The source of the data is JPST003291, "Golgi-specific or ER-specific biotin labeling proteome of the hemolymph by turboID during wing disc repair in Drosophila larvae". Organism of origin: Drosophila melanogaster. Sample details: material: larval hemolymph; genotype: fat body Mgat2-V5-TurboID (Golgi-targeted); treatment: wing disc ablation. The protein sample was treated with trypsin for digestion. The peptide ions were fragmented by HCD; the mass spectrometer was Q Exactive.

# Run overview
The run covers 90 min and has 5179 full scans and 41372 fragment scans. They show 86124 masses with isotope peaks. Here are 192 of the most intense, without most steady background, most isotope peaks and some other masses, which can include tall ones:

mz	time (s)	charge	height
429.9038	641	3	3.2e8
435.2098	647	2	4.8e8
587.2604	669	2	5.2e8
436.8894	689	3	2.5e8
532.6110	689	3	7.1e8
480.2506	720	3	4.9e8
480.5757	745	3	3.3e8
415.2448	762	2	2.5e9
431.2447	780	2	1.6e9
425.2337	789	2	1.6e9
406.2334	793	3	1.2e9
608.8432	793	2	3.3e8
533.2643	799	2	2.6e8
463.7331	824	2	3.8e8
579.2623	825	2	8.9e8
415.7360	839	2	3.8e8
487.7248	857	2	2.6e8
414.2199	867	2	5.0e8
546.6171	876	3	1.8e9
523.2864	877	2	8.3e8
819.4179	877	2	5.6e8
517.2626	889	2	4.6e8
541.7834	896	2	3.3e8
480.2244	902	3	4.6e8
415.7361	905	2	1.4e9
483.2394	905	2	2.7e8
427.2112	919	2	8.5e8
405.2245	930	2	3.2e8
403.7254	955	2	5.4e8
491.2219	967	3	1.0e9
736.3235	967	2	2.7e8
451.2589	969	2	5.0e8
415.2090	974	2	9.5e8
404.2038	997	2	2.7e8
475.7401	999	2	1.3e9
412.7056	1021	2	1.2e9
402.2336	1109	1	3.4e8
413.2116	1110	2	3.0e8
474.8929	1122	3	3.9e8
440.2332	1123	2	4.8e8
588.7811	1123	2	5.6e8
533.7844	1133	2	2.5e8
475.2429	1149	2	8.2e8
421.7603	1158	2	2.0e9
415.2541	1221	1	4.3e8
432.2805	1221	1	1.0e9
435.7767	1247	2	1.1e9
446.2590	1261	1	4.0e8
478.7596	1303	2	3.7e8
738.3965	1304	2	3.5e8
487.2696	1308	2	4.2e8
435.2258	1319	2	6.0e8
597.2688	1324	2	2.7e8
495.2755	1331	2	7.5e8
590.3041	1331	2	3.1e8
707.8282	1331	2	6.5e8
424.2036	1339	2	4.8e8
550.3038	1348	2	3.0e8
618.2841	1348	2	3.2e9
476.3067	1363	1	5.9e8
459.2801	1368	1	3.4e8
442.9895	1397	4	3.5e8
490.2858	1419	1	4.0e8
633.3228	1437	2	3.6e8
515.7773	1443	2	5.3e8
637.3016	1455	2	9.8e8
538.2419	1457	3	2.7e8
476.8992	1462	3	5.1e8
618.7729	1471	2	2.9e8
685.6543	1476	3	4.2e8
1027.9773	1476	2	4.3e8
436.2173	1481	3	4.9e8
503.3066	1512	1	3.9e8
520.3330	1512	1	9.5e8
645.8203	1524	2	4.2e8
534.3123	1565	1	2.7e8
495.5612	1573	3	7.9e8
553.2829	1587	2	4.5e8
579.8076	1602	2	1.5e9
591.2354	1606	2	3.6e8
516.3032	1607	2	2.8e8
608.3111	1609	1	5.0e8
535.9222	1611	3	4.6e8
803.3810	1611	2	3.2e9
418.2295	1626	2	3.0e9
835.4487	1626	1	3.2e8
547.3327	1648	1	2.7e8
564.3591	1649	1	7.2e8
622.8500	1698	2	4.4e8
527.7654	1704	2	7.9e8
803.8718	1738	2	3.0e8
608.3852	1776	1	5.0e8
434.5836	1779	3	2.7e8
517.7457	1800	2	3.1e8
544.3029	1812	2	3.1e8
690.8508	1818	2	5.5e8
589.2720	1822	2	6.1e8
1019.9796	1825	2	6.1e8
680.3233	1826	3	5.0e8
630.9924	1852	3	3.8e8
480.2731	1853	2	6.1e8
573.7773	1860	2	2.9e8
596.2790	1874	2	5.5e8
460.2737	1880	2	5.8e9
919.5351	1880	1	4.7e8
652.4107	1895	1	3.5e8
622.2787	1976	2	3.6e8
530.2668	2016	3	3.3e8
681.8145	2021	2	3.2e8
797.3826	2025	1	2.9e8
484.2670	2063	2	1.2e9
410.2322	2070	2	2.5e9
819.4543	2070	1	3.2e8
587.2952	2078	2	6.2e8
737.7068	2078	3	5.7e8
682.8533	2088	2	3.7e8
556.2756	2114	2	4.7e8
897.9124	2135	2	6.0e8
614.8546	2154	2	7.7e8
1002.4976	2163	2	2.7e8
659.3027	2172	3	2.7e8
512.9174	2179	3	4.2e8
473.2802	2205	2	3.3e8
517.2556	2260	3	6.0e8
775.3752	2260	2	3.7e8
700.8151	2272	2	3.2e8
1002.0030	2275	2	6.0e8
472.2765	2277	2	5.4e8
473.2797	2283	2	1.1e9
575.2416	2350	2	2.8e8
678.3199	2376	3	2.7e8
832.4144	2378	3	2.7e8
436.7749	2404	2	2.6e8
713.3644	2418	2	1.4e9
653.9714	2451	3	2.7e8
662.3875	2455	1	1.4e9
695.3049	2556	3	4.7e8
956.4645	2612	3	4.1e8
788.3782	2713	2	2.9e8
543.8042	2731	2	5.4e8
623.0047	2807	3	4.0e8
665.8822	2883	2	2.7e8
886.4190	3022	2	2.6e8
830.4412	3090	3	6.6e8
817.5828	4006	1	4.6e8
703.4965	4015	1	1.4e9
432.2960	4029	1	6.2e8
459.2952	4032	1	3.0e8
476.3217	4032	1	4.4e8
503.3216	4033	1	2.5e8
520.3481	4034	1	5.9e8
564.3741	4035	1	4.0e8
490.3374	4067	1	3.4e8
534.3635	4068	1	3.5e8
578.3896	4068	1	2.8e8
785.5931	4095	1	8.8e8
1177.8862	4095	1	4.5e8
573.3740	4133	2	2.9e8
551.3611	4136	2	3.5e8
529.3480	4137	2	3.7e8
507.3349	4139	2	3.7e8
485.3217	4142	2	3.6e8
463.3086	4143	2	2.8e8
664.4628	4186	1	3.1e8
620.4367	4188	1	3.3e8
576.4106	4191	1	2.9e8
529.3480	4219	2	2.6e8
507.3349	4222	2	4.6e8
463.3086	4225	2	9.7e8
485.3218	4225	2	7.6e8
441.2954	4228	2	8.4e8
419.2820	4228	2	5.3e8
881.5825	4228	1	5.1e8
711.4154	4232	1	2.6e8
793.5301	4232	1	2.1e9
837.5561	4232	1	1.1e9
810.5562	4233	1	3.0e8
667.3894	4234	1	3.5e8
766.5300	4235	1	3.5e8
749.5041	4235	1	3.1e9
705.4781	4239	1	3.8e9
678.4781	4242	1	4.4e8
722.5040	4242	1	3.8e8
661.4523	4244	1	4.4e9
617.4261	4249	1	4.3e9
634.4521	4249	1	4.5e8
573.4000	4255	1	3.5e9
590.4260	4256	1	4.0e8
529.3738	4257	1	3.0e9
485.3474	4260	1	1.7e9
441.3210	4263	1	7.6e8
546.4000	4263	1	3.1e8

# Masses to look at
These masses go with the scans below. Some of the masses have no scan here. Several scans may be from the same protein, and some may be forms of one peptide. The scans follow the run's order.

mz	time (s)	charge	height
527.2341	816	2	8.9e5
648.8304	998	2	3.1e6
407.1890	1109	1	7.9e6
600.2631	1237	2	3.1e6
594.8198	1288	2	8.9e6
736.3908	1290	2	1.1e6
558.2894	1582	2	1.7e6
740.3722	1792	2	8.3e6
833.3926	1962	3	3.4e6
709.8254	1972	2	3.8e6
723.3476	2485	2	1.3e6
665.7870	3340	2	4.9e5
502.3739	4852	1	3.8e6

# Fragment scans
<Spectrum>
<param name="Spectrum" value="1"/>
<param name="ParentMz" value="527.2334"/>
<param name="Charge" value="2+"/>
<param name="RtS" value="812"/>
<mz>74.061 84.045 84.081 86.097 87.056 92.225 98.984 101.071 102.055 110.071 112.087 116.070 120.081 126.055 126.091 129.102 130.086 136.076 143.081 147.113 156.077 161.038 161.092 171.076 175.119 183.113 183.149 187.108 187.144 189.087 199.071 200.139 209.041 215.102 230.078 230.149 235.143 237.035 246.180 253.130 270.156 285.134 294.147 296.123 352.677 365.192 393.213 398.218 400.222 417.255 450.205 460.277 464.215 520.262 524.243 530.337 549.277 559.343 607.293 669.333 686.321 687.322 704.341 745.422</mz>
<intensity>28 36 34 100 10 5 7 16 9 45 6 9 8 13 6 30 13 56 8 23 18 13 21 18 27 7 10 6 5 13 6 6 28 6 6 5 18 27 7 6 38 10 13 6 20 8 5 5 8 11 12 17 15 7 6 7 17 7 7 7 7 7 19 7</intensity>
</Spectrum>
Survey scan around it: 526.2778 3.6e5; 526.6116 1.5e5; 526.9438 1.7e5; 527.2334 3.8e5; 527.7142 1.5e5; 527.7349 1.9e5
Match: SC[+45.9877]LPSHQVH
Est. probability: 0.70
From: Tequila, isoform G (teq, Q9VSU2), if the peptide is right
Fragment assignments:
* 156.077 = y1
* 520.262 = y4
* 607.293 = y5
* 704.341 = y6
* 352.677 = y6++
* 237.035 = b2
* 365.192 = y3-H2O
* 687.322 = y6-NH3
* 209.041 = a2
* 450.205 = int(PSHQ)
* 549.277 = int(PSHQV)
* 84.045 = imm Q-NH3
* 86.097 = imm L/I
* 101.071 = imm Q
* 110.071 = imm H

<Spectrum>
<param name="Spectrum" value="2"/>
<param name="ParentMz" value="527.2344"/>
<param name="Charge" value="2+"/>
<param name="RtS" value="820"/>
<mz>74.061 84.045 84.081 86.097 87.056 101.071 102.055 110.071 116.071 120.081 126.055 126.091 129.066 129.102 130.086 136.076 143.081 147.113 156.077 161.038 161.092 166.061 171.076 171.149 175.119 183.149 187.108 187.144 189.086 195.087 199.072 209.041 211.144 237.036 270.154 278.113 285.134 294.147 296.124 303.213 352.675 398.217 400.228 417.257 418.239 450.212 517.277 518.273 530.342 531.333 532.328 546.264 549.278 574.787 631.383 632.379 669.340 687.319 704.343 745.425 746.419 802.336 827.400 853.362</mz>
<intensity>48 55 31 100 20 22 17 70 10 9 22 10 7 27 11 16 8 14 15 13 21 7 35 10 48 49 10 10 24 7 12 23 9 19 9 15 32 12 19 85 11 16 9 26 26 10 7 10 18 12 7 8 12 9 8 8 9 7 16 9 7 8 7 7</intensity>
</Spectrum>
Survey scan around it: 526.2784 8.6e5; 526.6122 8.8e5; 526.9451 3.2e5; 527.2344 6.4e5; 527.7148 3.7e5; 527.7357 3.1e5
Match: no confident match

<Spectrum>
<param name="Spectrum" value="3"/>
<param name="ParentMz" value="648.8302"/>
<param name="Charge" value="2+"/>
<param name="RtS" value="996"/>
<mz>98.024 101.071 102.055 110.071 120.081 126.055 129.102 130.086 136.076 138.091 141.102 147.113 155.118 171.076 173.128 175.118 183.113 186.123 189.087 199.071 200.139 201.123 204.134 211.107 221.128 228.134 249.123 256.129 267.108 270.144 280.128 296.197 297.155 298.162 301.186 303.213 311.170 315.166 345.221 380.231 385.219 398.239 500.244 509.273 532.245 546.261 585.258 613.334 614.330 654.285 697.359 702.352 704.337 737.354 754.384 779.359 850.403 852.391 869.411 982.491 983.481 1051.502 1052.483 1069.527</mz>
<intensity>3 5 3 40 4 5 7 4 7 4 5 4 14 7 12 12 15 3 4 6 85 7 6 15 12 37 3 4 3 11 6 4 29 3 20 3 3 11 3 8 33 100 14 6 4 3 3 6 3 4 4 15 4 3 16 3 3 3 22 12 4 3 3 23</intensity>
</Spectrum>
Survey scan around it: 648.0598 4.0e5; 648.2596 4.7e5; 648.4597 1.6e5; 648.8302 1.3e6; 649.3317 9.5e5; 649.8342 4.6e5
Match: NLSLDGGNQPPGK
Est. probability: 0.99
From: Tequila, isoform G (teq, Q9VSU2)
Fragment assignments:
* 147.113 = y1
* 204.134 = y2
* 301.186 = y3
* 398.239 = y4
* 697.359 = y7
* 754.384 = y8
* 869.411 = y9
* 982.491 = y10
* 1069.527 = y11
* 228.134 = b2
* 315.166 = b3
* 129.102 = y1-H2O
* 130.086 = y1-NH3
* 186.123 = y2-H2O
* 380.231 = y4-H2O
* 509.273 = y5-NH3
* 737.354 = y8-NH3
* 852.391 = y9-NH3
* 211.107 = b2-NH3
* 297.155 = b3-H2O
* 200.139 = a2
* 173.128 = int(LS-CO)
* 183.113 = int(LS-H2O)
* 201.123 = int(LS)
* 101.071 = imm Q

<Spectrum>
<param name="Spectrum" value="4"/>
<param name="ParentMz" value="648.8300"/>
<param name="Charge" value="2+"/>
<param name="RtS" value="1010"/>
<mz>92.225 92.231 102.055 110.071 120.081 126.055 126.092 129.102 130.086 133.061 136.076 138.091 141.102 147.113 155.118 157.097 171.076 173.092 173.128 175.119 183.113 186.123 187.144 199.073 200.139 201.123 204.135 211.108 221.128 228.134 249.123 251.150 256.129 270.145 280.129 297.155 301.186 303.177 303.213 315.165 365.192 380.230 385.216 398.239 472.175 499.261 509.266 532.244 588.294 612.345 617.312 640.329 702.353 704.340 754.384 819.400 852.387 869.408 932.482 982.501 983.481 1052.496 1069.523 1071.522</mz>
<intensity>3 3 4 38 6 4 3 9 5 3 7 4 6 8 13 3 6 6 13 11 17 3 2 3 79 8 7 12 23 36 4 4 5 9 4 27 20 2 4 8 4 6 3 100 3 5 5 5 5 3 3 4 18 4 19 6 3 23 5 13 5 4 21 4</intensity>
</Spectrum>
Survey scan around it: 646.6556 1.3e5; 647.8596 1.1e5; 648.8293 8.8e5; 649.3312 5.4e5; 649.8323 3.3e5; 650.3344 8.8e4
Same precursor as scan 3 and at about the same time. Shared peaks include that scan's y1, y2, y3, y4, y8, y9, y10 and y11.
Match: NLSLDGGNQPPGK
Est. probability: 0.99
From: Tequila, isoform G (teq, Q9VSU2)
Fragment assignments:
* 147.113 = y1
* 204.135 = y2
* 301.186 = y3
* 398.239 = y4
* 754.384 = y8
* 869.408 = y9
* 982.501 = y10
* 1069.523 = y11
* 228.134 = b2
* 315.165 = b3
* 129.102 = y1-H2O
* 130.086 = y1-NH3
* 186.123 = y2-H2O
* 380.230 = y4-H2O
* 509.266 = y5-NH3
* 852.387 = y9-NH3
* 1052.496 = y11-NH3
* 211.108 = b2-NH3
* 297.155 = b3-H2O
* 200.139 = a2
* 173.128 = int(LS-CO)
* 183.113 = int(LS-H2O)
* 201.123 = int(LS)

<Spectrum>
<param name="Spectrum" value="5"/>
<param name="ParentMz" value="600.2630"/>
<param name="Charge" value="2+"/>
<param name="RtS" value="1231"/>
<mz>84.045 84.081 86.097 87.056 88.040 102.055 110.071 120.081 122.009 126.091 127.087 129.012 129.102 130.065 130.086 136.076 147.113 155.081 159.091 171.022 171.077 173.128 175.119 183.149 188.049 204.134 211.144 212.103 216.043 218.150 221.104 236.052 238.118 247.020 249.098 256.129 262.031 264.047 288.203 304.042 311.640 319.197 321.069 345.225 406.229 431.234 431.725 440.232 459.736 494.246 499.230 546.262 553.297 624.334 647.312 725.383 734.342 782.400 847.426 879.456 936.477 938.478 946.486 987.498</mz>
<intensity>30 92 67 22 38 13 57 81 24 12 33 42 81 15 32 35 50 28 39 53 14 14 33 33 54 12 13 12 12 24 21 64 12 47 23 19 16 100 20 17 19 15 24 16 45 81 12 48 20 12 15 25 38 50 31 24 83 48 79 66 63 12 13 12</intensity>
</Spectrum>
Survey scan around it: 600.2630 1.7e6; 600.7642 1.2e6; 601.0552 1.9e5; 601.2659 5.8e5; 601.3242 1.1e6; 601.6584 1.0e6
Match: NC[+45.9877]GPGTAFSTAK
Est. probability: 0.90
From: Tequila, isoform G (teq, Q9VSU2)
Fragment assignments:
* 147.113 = y1
* 218.150 = y2
* 319.197 = y3
* 406.229 = y4
* 553.297 = y5
* 624.334 = y6
* 725.383 = y7
* 782.400 = y8
* 879.456 = y9
* 440.232 = y9++
* 936.477 = y10
* 264.047 = b2
* 321.069 = b3
* 129.102 = y1-H2O
* 130.086 = y1-NH3
* 459.736 = y10-H2O++
* 247.020 = b2-NH3
* 304.042 = b3-NH3
* 87.056 = a1
* 236.052 = a2
* 127.087 = int(GP-CO)
* 155.081 = int(GP)
* 212.103 = int(GPG)
* 238.118 = int(PGT-H2O)
* 256.129 = int(PGT)
* 84.081 = imm K-NH3
* 120.081 = imm F

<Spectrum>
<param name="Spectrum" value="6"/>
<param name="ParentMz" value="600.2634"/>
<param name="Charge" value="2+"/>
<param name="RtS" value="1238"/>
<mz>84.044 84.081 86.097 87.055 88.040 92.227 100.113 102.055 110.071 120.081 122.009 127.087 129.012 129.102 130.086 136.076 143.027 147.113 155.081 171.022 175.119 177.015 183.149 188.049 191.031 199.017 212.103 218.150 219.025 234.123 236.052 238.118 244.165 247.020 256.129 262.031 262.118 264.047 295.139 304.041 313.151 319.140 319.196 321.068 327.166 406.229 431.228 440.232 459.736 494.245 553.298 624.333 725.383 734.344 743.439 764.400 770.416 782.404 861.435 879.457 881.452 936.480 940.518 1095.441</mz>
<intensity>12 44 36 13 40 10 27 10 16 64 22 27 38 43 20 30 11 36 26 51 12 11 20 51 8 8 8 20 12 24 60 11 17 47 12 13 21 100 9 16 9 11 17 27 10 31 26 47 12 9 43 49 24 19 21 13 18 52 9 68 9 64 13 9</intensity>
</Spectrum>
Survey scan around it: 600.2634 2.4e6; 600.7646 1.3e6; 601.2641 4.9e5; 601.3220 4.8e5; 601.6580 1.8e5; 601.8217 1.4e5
Same precursor as scan 5 and at about the same time. Recurring here: that scan's y4, y5, y6, y7, y8, y9, y9++ and y10.
Match: NC[+45.9877]GPGTAFSTAK
Est. probability: 0.90
From: Tequila, isoform G (teq, Q9VSU2)
Fragment assignments:
* 147.113 = y1
* 218.150 = y2
* 319.196 = y3
* 406.229 = y4
* 553.298 = y5
* 624.333 = y6
* 725.383 = y7
* 782.404 = y8
* 879.457 = y9
* 440.232 = y9++
* 936.480 = y10
* 264.047 = b2
* 321.068 = b3
* 129.102 = y1-H2O
* 130.086 = y1-NH3
* 764.400 = y8-H2O
* 431.228 = y9-H2O++
* 459.736 = y10-H2O++
* 247.020 = b2-NH3
* 304.041 = b3-NH3
* 87.055 = a1
* 236.052 = a2
* 127.087 = int(GP-CO)
* 155.081 = int(GP)
* 212.103 = int(GPG)
* 238.118 = int(PGT-H2O)
* 256.129 = int(PGT)
* 313.151 = int(GPGT)
* 327.166 = int(PGTA)
* 84.081 = imm K-NH3
* 120.081 = imm F

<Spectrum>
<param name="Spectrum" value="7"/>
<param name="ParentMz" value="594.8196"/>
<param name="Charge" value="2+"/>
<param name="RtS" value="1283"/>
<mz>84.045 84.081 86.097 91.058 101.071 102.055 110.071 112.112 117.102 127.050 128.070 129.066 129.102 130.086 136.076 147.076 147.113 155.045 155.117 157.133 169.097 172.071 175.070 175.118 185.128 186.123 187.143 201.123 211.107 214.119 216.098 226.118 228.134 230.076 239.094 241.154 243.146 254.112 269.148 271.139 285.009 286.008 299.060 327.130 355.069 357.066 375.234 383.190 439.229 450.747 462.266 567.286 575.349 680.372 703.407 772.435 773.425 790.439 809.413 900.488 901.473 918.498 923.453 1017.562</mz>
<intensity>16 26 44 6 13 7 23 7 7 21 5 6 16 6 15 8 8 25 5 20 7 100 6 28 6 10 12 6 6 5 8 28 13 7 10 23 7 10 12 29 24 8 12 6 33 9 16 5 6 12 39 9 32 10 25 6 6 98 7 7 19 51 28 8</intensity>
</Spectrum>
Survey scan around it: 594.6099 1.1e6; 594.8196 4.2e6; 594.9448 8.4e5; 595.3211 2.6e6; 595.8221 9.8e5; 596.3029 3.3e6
Match: GNVQSQLSSLR
Est. probability: 0.99
From: Tequila, isoform G (teq, Q9VSU2)
Fragment assignments:
* 175.118 = y1
* 375.234 = y3
* 462.266 = y4
* 575.349 = y5
* 703.407 = y6
* 790.439 = y7
* 918.498 = y8
* 1017.562 = y9
* 172.071 = b2
* 271.139 = b3
* 772.435 = y7-H2O
* 900.488 = y8-H2O
* 901.473 = y8-NH3
* 450.747 = y8-H2O++
* 155.045 = b2-NH3
* 254.112 = b3-NH3
* 243.146 = a3
* 147.076 = int(SS-CO)
* 175.070 = int(SS)
* 186.123 = int(NV-CO)
* 201.123 = int(LS)
* 214.119 = int(NV)
* 216.098 = int(QS)
* 228.134 = int(VQ)
* 84.045 = imm Q-NH3
* 86.097 = imm L/I
* 101.071 = imm Q

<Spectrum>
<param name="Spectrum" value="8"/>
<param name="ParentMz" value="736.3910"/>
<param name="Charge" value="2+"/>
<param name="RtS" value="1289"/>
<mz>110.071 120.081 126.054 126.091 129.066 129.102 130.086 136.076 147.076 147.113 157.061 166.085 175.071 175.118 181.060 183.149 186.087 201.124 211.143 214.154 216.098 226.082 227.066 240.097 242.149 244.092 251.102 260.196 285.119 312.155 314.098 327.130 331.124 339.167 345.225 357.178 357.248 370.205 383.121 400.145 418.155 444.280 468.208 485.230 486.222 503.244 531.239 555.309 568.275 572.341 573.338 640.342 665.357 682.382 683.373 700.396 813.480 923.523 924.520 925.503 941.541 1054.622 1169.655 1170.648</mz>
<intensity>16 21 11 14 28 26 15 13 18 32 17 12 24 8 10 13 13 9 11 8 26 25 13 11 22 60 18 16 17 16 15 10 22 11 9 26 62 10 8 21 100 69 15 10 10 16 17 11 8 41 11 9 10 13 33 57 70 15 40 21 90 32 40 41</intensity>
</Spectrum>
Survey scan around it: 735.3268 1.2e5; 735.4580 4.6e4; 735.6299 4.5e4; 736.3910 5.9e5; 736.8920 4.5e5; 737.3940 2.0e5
Match: SSQDIQIQQSPLK
Est. probability: 0.99
From: Tequila, isoform G (teq, Q9VSU2)
Fragment assignments:
* 147.113 = y1
* 260.196 = y2
* 357.248 = y3
* 444.280 = y4
* 572.341 = y5
* 700.396 = y6
* 813.480 = y7
* 941.541 = y8
* 1054.622 = y9
* 1169.655 = y10
* 175.071 = b2
* 418.155 = b4
* 531.239 = b5
* 129.102 = y1-H2O
* 130.086 = y1-NH3
* 555.309 = y5-NH3
* 682.382 = y6-H2O
* 683.373 = y6-NH3
* 923.523 = y8-H2O
* 924.520 = y8-NH3
* 157.061 = b2-H2O
* 285.119 = b3-H2O
* 400.145 = b4-H2O
* 147.076 = a2
* 503.244 = a5
* 183.149 = int(PL-CO)
* 211.143 = int(PL)
* 214.154 = int(IQ-CO)
* 216.098 = int(SQ)
* 242.149 = int(IQ)
* 244.092 = int(QD)
* 331.124 = int(SQD)
* 357.178 = int(QDI)
* 370.205 = int(QIQ)
* 485.230 = int(QDIQ)

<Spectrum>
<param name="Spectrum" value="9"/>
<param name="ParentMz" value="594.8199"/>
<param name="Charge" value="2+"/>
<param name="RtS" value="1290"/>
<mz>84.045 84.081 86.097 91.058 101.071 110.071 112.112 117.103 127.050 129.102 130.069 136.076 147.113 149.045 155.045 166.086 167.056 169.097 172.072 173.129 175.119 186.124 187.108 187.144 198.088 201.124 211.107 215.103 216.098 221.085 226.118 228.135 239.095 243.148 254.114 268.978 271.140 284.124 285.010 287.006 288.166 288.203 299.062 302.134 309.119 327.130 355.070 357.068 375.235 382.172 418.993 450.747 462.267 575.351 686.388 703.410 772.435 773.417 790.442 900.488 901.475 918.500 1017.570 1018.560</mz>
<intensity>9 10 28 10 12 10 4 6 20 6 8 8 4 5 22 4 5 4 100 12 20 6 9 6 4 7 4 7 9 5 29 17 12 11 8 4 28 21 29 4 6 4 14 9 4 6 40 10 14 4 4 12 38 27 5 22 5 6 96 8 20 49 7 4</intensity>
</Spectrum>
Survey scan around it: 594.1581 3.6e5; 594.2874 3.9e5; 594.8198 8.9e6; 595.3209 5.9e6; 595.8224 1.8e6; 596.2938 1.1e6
Same precursor as scan 7 and at about the same time. The peaks in common include scan 7's y1, y3, y4, y5, y6, y7, y8 and y9.
Match: GNVQSQLSSLR
Est. probability: 0.99
From: Tequila, isoform G (teq, Q9VSU2)
Fragment assignments:
* 175.119 = y1
* 288.203 = y2
* 375.235 = y3
* 462.267 = y4
* 575.351 = y5
* 703.410 = y6
* 790.442 = y7
* 918.500 = y8
* 1017.570 = y9
* 172.072 = b2
* 271.140 = b3
* 686.388 = y6-NH3
* 772.435 = y7-H2O
* 773.417 = y7-NH3
* 900.488 = y8-H2O
* 901.475 = y8-NH3
* 450.747 = y8-H2O++
* 155.045 = b2-NH3
* 254.114 = b3-NH3
* 382.172 = b4-NH3
* 243.148 = a3
* 173.129 = int(LS-CO)
* 198.088 = int(QS-H2O)
* 201.124 = int(LS)
* 216.098 = int(QS)
* 228.135 = int(VQ)
* 84.045 = imm Q-NH3
* 86.097 = imm L/I
* 101.071 = imm Q

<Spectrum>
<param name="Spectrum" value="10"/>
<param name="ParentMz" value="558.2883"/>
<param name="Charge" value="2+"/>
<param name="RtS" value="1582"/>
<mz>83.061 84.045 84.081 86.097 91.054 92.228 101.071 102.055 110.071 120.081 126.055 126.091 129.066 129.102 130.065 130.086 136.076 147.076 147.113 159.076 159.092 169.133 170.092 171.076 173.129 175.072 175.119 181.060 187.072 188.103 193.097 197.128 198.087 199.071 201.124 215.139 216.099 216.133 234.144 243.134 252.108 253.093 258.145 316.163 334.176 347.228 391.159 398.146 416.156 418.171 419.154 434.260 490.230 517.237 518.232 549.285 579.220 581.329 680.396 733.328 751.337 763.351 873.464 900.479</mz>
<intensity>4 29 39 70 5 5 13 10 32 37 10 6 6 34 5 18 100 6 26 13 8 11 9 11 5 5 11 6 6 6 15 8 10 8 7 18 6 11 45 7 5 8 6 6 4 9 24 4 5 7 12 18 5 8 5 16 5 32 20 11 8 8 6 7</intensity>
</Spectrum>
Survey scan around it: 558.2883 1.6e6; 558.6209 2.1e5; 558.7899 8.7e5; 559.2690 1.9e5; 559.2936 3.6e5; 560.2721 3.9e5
Match: QSGYVFSISK
Est. probability: 0.99
From: Tequila, isoform G (teq, Q9VSU2)
Fragment assignments:
* 147.113 = y1
* 234.144 = y2
* 347.228 = y3
* 434.260 = y4
* 581.329 = y5
* 680.396 = y6
* 900.479 = y8
* 216.099 = b2
* 129.102 = y1-H2O
* 130.086 = y1-NH3
* 216.133 = y2-H2O
* 198.087 = b2-H2O
* 199.071 = b2-NH3
* 418.171 = b4-H2O
* 419.154 = b4-NH3
* 517.237 = b5-H2O
* 751.337 = b7-H2O
* 101.071 = a1
* 188.103 = a2
* 549.285 = parent-H2O++
* 173.129 = int(SI-CO)
* 201.124 = int(SI)
* 316.163 = int(VFS-H2O)
* 334.176 = int(VFS)
* 84.045 = imm Q-NH3
* 84.081 = imm K-NH3
* 86.097 = imm L/I
* 120.081 = imm F
* 136.076 = imm Y

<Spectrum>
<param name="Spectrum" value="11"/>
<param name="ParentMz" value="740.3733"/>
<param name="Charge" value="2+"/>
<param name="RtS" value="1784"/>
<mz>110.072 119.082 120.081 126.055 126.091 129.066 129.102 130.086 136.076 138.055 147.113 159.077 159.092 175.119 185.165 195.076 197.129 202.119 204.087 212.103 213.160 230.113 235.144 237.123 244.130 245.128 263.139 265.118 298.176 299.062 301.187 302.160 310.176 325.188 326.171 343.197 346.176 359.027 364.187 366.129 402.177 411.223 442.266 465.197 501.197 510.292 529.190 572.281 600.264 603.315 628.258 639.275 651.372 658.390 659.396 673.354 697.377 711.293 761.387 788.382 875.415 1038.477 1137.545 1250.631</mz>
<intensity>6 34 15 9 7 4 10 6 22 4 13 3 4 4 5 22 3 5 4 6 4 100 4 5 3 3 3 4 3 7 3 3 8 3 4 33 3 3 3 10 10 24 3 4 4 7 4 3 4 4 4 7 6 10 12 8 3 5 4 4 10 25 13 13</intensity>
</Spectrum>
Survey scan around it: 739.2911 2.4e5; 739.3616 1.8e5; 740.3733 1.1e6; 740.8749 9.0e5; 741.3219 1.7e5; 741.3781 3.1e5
Match: TQLVYSDYVTYK
Est. probability: 0.99
From: Tequila, isoform G (teq, Q9VSU2)
Fragment assignments:
* 147.113 = y1
* 310.176 = y2
* 411.223 = y3
* 510.292 = y4
* 673.354 = y5
* 788.382 = y6
* 875.415 = y7
* 1038.477 = y8
* 1137.545 = y9
* 1250.631 = y10
* 230.113 = b2
* 343.197 = b3
* 442.266 = b4
* 129.102 = y1-H2O
* 130.086 = y1-NH3
* 212.103 = b2-H2O
* 325.188 = b3-H2O
* 326.171 = b3-NH3
* 202.119 = a2
* 185.165 = int(LV-CO)
* 213.160 = int(LV)
* 235.144 = int(VY-CO)
* 237.123 = int(TY-CO)
* 263.139 = int(VY)
* 265.118 = int(TY)
* 346.176 = int(YVT-H2O)
* 364.187 = int(YVT)
* 366.129 = int(YSD)
* 465.197 = int(VYSD)
* 529.190 = int(YSDY)
* 136.076 = imm Y

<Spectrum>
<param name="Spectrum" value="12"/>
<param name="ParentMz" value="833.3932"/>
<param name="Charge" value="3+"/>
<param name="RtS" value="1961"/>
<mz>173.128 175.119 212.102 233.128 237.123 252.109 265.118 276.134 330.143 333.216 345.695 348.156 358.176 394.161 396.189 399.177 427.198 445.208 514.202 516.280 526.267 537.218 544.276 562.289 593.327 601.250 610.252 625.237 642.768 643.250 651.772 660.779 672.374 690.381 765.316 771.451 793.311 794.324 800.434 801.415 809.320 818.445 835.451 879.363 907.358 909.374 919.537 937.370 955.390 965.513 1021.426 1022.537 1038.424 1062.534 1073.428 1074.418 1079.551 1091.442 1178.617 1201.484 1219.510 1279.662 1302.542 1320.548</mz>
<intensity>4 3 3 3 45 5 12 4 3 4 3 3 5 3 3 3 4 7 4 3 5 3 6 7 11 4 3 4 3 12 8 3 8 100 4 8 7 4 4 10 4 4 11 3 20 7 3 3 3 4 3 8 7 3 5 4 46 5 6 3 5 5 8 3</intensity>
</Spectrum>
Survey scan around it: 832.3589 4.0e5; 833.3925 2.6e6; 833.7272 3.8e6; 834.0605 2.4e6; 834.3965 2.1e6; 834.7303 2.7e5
Match: TYEDFHNPSQTVGGFQPPYSVK
Est. probability: 0.99
From: Tequila, isoform G (teq, Q9VSU2)
Fragment assignments:
* 333.216 = y3
* 593.327 = y5
* 690.381 = y6
* 345.695 = y6++
* 818.445 = y7
* 965.513 = y8
* 1022.537 = y9
* 1079.551 = y10
* 1178.617 = y11
* 1279.662 = y12
* 265.118 = b2
* 394.161 = b3
* 793.311 = b6
* 907.358 = b7
* 1091.442 = b9
* 1219.510 = b10
* 610.252 = b10++
* 1320.548 = b11
* 660.779 = b11++
* 672.374 = y6-H2O
* 800.434 = y7-H2O
* 801.415 = y7-NH3
* 1062.534 = y10-NH3
* 1073.428 = b9-H2O
* 1074.418 = b9-NH3
* 537.218 = b9-H2O++
* 1201.484 = b10-H2O
* 601.250 = b10-H2O++
* 1302.542 = b11-H2O
* 651.772 = b11-H2O++
* 237.123 = a2
* 765.316 = a6
* 879.363 = a7
* 212.102 = int(NP)
* 252.109 = int(HN)
* 276.134 = int(FQ)
* 330.143 = int(PYS-H2O)
* 348.156 = int(PYS)
* 358.176 = int(PPY)
* 399.177 = int(FHN)
* 445.208 = int(PPYS)
* 514.202 = int(DFHN)
* 544.276 = int(PPYSV)

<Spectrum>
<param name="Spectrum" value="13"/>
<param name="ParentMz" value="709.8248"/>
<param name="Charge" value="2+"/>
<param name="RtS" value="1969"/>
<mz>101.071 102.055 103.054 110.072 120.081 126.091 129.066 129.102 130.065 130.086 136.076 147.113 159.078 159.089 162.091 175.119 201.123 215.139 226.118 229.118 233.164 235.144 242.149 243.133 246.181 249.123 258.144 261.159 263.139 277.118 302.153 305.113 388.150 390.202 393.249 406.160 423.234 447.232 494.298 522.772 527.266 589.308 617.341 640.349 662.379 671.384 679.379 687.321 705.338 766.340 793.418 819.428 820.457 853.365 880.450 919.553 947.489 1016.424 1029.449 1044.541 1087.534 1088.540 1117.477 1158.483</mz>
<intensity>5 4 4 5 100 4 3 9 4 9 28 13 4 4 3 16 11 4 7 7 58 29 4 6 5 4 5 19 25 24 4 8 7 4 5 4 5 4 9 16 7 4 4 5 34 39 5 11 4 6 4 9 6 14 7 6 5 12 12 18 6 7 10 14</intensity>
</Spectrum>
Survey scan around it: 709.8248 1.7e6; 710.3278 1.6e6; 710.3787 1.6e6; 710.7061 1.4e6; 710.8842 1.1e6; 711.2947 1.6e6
Match: FLEC[+45.9877]SNGQTFVK
Est. probability: 0.90
From: Tequila, isoform G (teq, Q9VSU2)
Fragment assignments:
* 147.113 = y1
* 246.181 = y2
* 393.249 = y3
* 494.298 = y4
* 679.379 = y6
* 793.418 = y7
* 880.450 = y8
* 1029.449 = y9
* 1158.483 = y10
* 261.159 = b2
* 390.202 = b3
* 129.102 = y1-H2O
* 130.086 = y1-NH3
* 233.164 = a2
* 101.071 = imm Q
* 102.055 = imm E
* 120.081 = imm F

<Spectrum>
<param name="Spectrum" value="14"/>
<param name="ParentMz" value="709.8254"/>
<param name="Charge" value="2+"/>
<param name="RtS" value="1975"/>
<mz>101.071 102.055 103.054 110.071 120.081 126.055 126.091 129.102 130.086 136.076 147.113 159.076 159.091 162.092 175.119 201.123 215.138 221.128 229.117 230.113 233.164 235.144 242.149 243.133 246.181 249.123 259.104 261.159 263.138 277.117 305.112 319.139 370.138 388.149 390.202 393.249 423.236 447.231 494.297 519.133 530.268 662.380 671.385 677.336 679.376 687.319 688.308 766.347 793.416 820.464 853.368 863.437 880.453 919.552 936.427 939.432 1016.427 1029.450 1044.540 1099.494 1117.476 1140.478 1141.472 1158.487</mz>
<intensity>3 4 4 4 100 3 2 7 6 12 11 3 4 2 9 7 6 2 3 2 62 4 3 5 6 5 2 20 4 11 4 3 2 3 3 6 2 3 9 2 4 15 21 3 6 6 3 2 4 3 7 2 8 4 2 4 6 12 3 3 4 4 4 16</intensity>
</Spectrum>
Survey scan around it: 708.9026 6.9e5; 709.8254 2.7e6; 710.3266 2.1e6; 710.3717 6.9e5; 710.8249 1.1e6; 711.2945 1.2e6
Same precursor as scan 13 and at about the same time. The peaks in common include scan 13's y2, y3, y4, y6, y7, y8, y9 and y10.
Match: FLEC[+45.9877]SNGQTFVK
Est. probability: 0.90
From: Tequila, isoform G (teq, Q9VSU2)
Fragment assignments:
* 147.113 = y1
* 246.181 = y2
* 393.249 = y3
* 494.297 = y4
* 679.376 = y6
* 793.416 = y7
* 880.453 = y8
* 1029.450 = y9
* 1158.487 = y10
* 261.159 = b2
* 390.202 = b3
* 129.102 = y1-H2O
* 130.086 = y1-NH3
* 1140.478 = y10-H2O
* 1141.472 = y10-NH3
* 233.164 = a2
* 215.138 = int(LE-CO)
* 221.128 = int(TF-CO)
* 230.113 = int(QT)
* 243.133 = int(LE)
* 249.123 = int(TF)
* 259.104 = int(SNG)
* 101.071 = imm Q
* 102.055 = imm E
* 120.081 = imm F

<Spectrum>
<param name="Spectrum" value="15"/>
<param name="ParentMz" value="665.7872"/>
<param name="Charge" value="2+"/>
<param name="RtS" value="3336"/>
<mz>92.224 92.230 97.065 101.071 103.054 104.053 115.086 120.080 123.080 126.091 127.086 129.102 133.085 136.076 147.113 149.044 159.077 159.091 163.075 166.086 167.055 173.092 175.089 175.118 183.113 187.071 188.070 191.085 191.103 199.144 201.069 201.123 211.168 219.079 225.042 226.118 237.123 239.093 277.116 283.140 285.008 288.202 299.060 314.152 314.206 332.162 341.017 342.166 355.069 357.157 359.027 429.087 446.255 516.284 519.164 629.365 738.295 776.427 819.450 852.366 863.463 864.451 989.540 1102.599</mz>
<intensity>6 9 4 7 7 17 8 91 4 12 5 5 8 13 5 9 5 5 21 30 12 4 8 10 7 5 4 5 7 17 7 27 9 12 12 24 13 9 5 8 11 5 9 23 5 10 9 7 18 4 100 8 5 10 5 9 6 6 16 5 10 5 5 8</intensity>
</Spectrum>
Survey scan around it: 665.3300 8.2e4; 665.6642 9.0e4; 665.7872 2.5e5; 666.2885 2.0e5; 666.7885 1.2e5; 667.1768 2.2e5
Match: MSILSC[+45.9877]GPQMAF
Est. probability: 0.80
From: Tequila, isoform G (teq, Q9VSU2), if the peptide is right
Fragment assignments:
* 166.086 = y1
* 237.123 = y2
* 219.079 = b2
* 332.162 = b3
* 738.295 = b7
* 201.069 = b2-H2O
* 314.152 = b3-H2O
* 191.085 = a2
* 283.140 = int(GPQ)
* 314.206 = int(SIL)
* 357.157 = int(PQM)
* 101.071 = imm Q
* 104.053 = imm M
* 120.080 = imm F

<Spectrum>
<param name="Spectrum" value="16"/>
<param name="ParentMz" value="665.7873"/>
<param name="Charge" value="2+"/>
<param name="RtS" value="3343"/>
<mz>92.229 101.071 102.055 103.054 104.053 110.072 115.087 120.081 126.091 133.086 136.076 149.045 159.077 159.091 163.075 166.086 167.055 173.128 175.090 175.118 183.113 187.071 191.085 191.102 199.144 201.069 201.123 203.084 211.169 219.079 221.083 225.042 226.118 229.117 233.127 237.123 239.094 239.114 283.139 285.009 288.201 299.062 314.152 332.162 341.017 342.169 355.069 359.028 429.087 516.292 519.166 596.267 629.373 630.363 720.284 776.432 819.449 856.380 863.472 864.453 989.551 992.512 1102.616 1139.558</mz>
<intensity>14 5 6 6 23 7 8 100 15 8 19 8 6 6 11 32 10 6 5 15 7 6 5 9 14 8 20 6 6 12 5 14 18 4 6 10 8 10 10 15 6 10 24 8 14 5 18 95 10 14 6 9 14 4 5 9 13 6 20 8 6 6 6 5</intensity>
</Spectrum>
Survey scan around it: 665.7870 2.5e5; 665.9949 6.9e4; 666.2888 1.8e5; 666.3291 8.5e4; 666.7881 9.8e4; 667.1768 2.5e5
Match: MSILSC[+45.9877]GPQMAF
Est. probability: 0.60
From: Tequila, isoform G (teq, Q9VSU2), if the peptide is right
Fragment assignments:
* 166.086 = y1
* 237.123 = y2
* 219.079 = b2
* 332.162 = b3
* 201.069 = b2-H2O
* 314.152 = b3-H2O
* 720.284 = b7-H2O
* 191.085 = a2
* 283.139 = int(GPQ)
* 101.071 = imm Q
* 104.053 = imm M
* 120.081 = imm F

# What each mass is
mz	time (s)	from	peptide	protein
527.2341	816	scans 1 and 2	SC[+45.9877]LPSHQVH (uncertain)	teq, if the peptide is right
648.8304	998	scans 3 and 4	NLSLDGGNQPPGK	teq
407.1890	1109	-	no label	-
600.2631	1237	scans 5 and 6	NC[+45.9877]GPGTAFSTAK	teq
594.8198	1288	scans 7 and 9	GNVQSQLSSLR	teq
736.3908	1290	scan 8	SSQDIQIQQSPLK	teq
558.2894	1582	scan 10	QSGYVFSISK	teq
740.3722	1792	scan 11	TQLVYSDYVTYK	teq
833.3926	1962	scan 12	TYEDFHNPSQTVGGFQPPYSVK	teq
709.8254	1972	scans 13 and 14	FLEC[+45.9877]SNGQTFVK	teq
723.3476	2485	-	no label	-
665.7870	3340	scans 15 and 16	MSILSC[+45.9877]GPQMAF (uncertain)	teq, if the peptide is right
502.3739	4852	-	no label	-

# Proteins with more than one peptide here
- Scans 3, 4, 5, 6, 7, 8, 9, 10, 11, 12, 13 and 14: 8 peptides of Tequila, isoform G (teq, Q9VSU2). These scans cover residues 432-442, 625-648, 740-749, 756-767, 851-863, 1024-1036 and 1138-1159 of its 2792 residues. Scans 1, 15 and 16 may belong here too.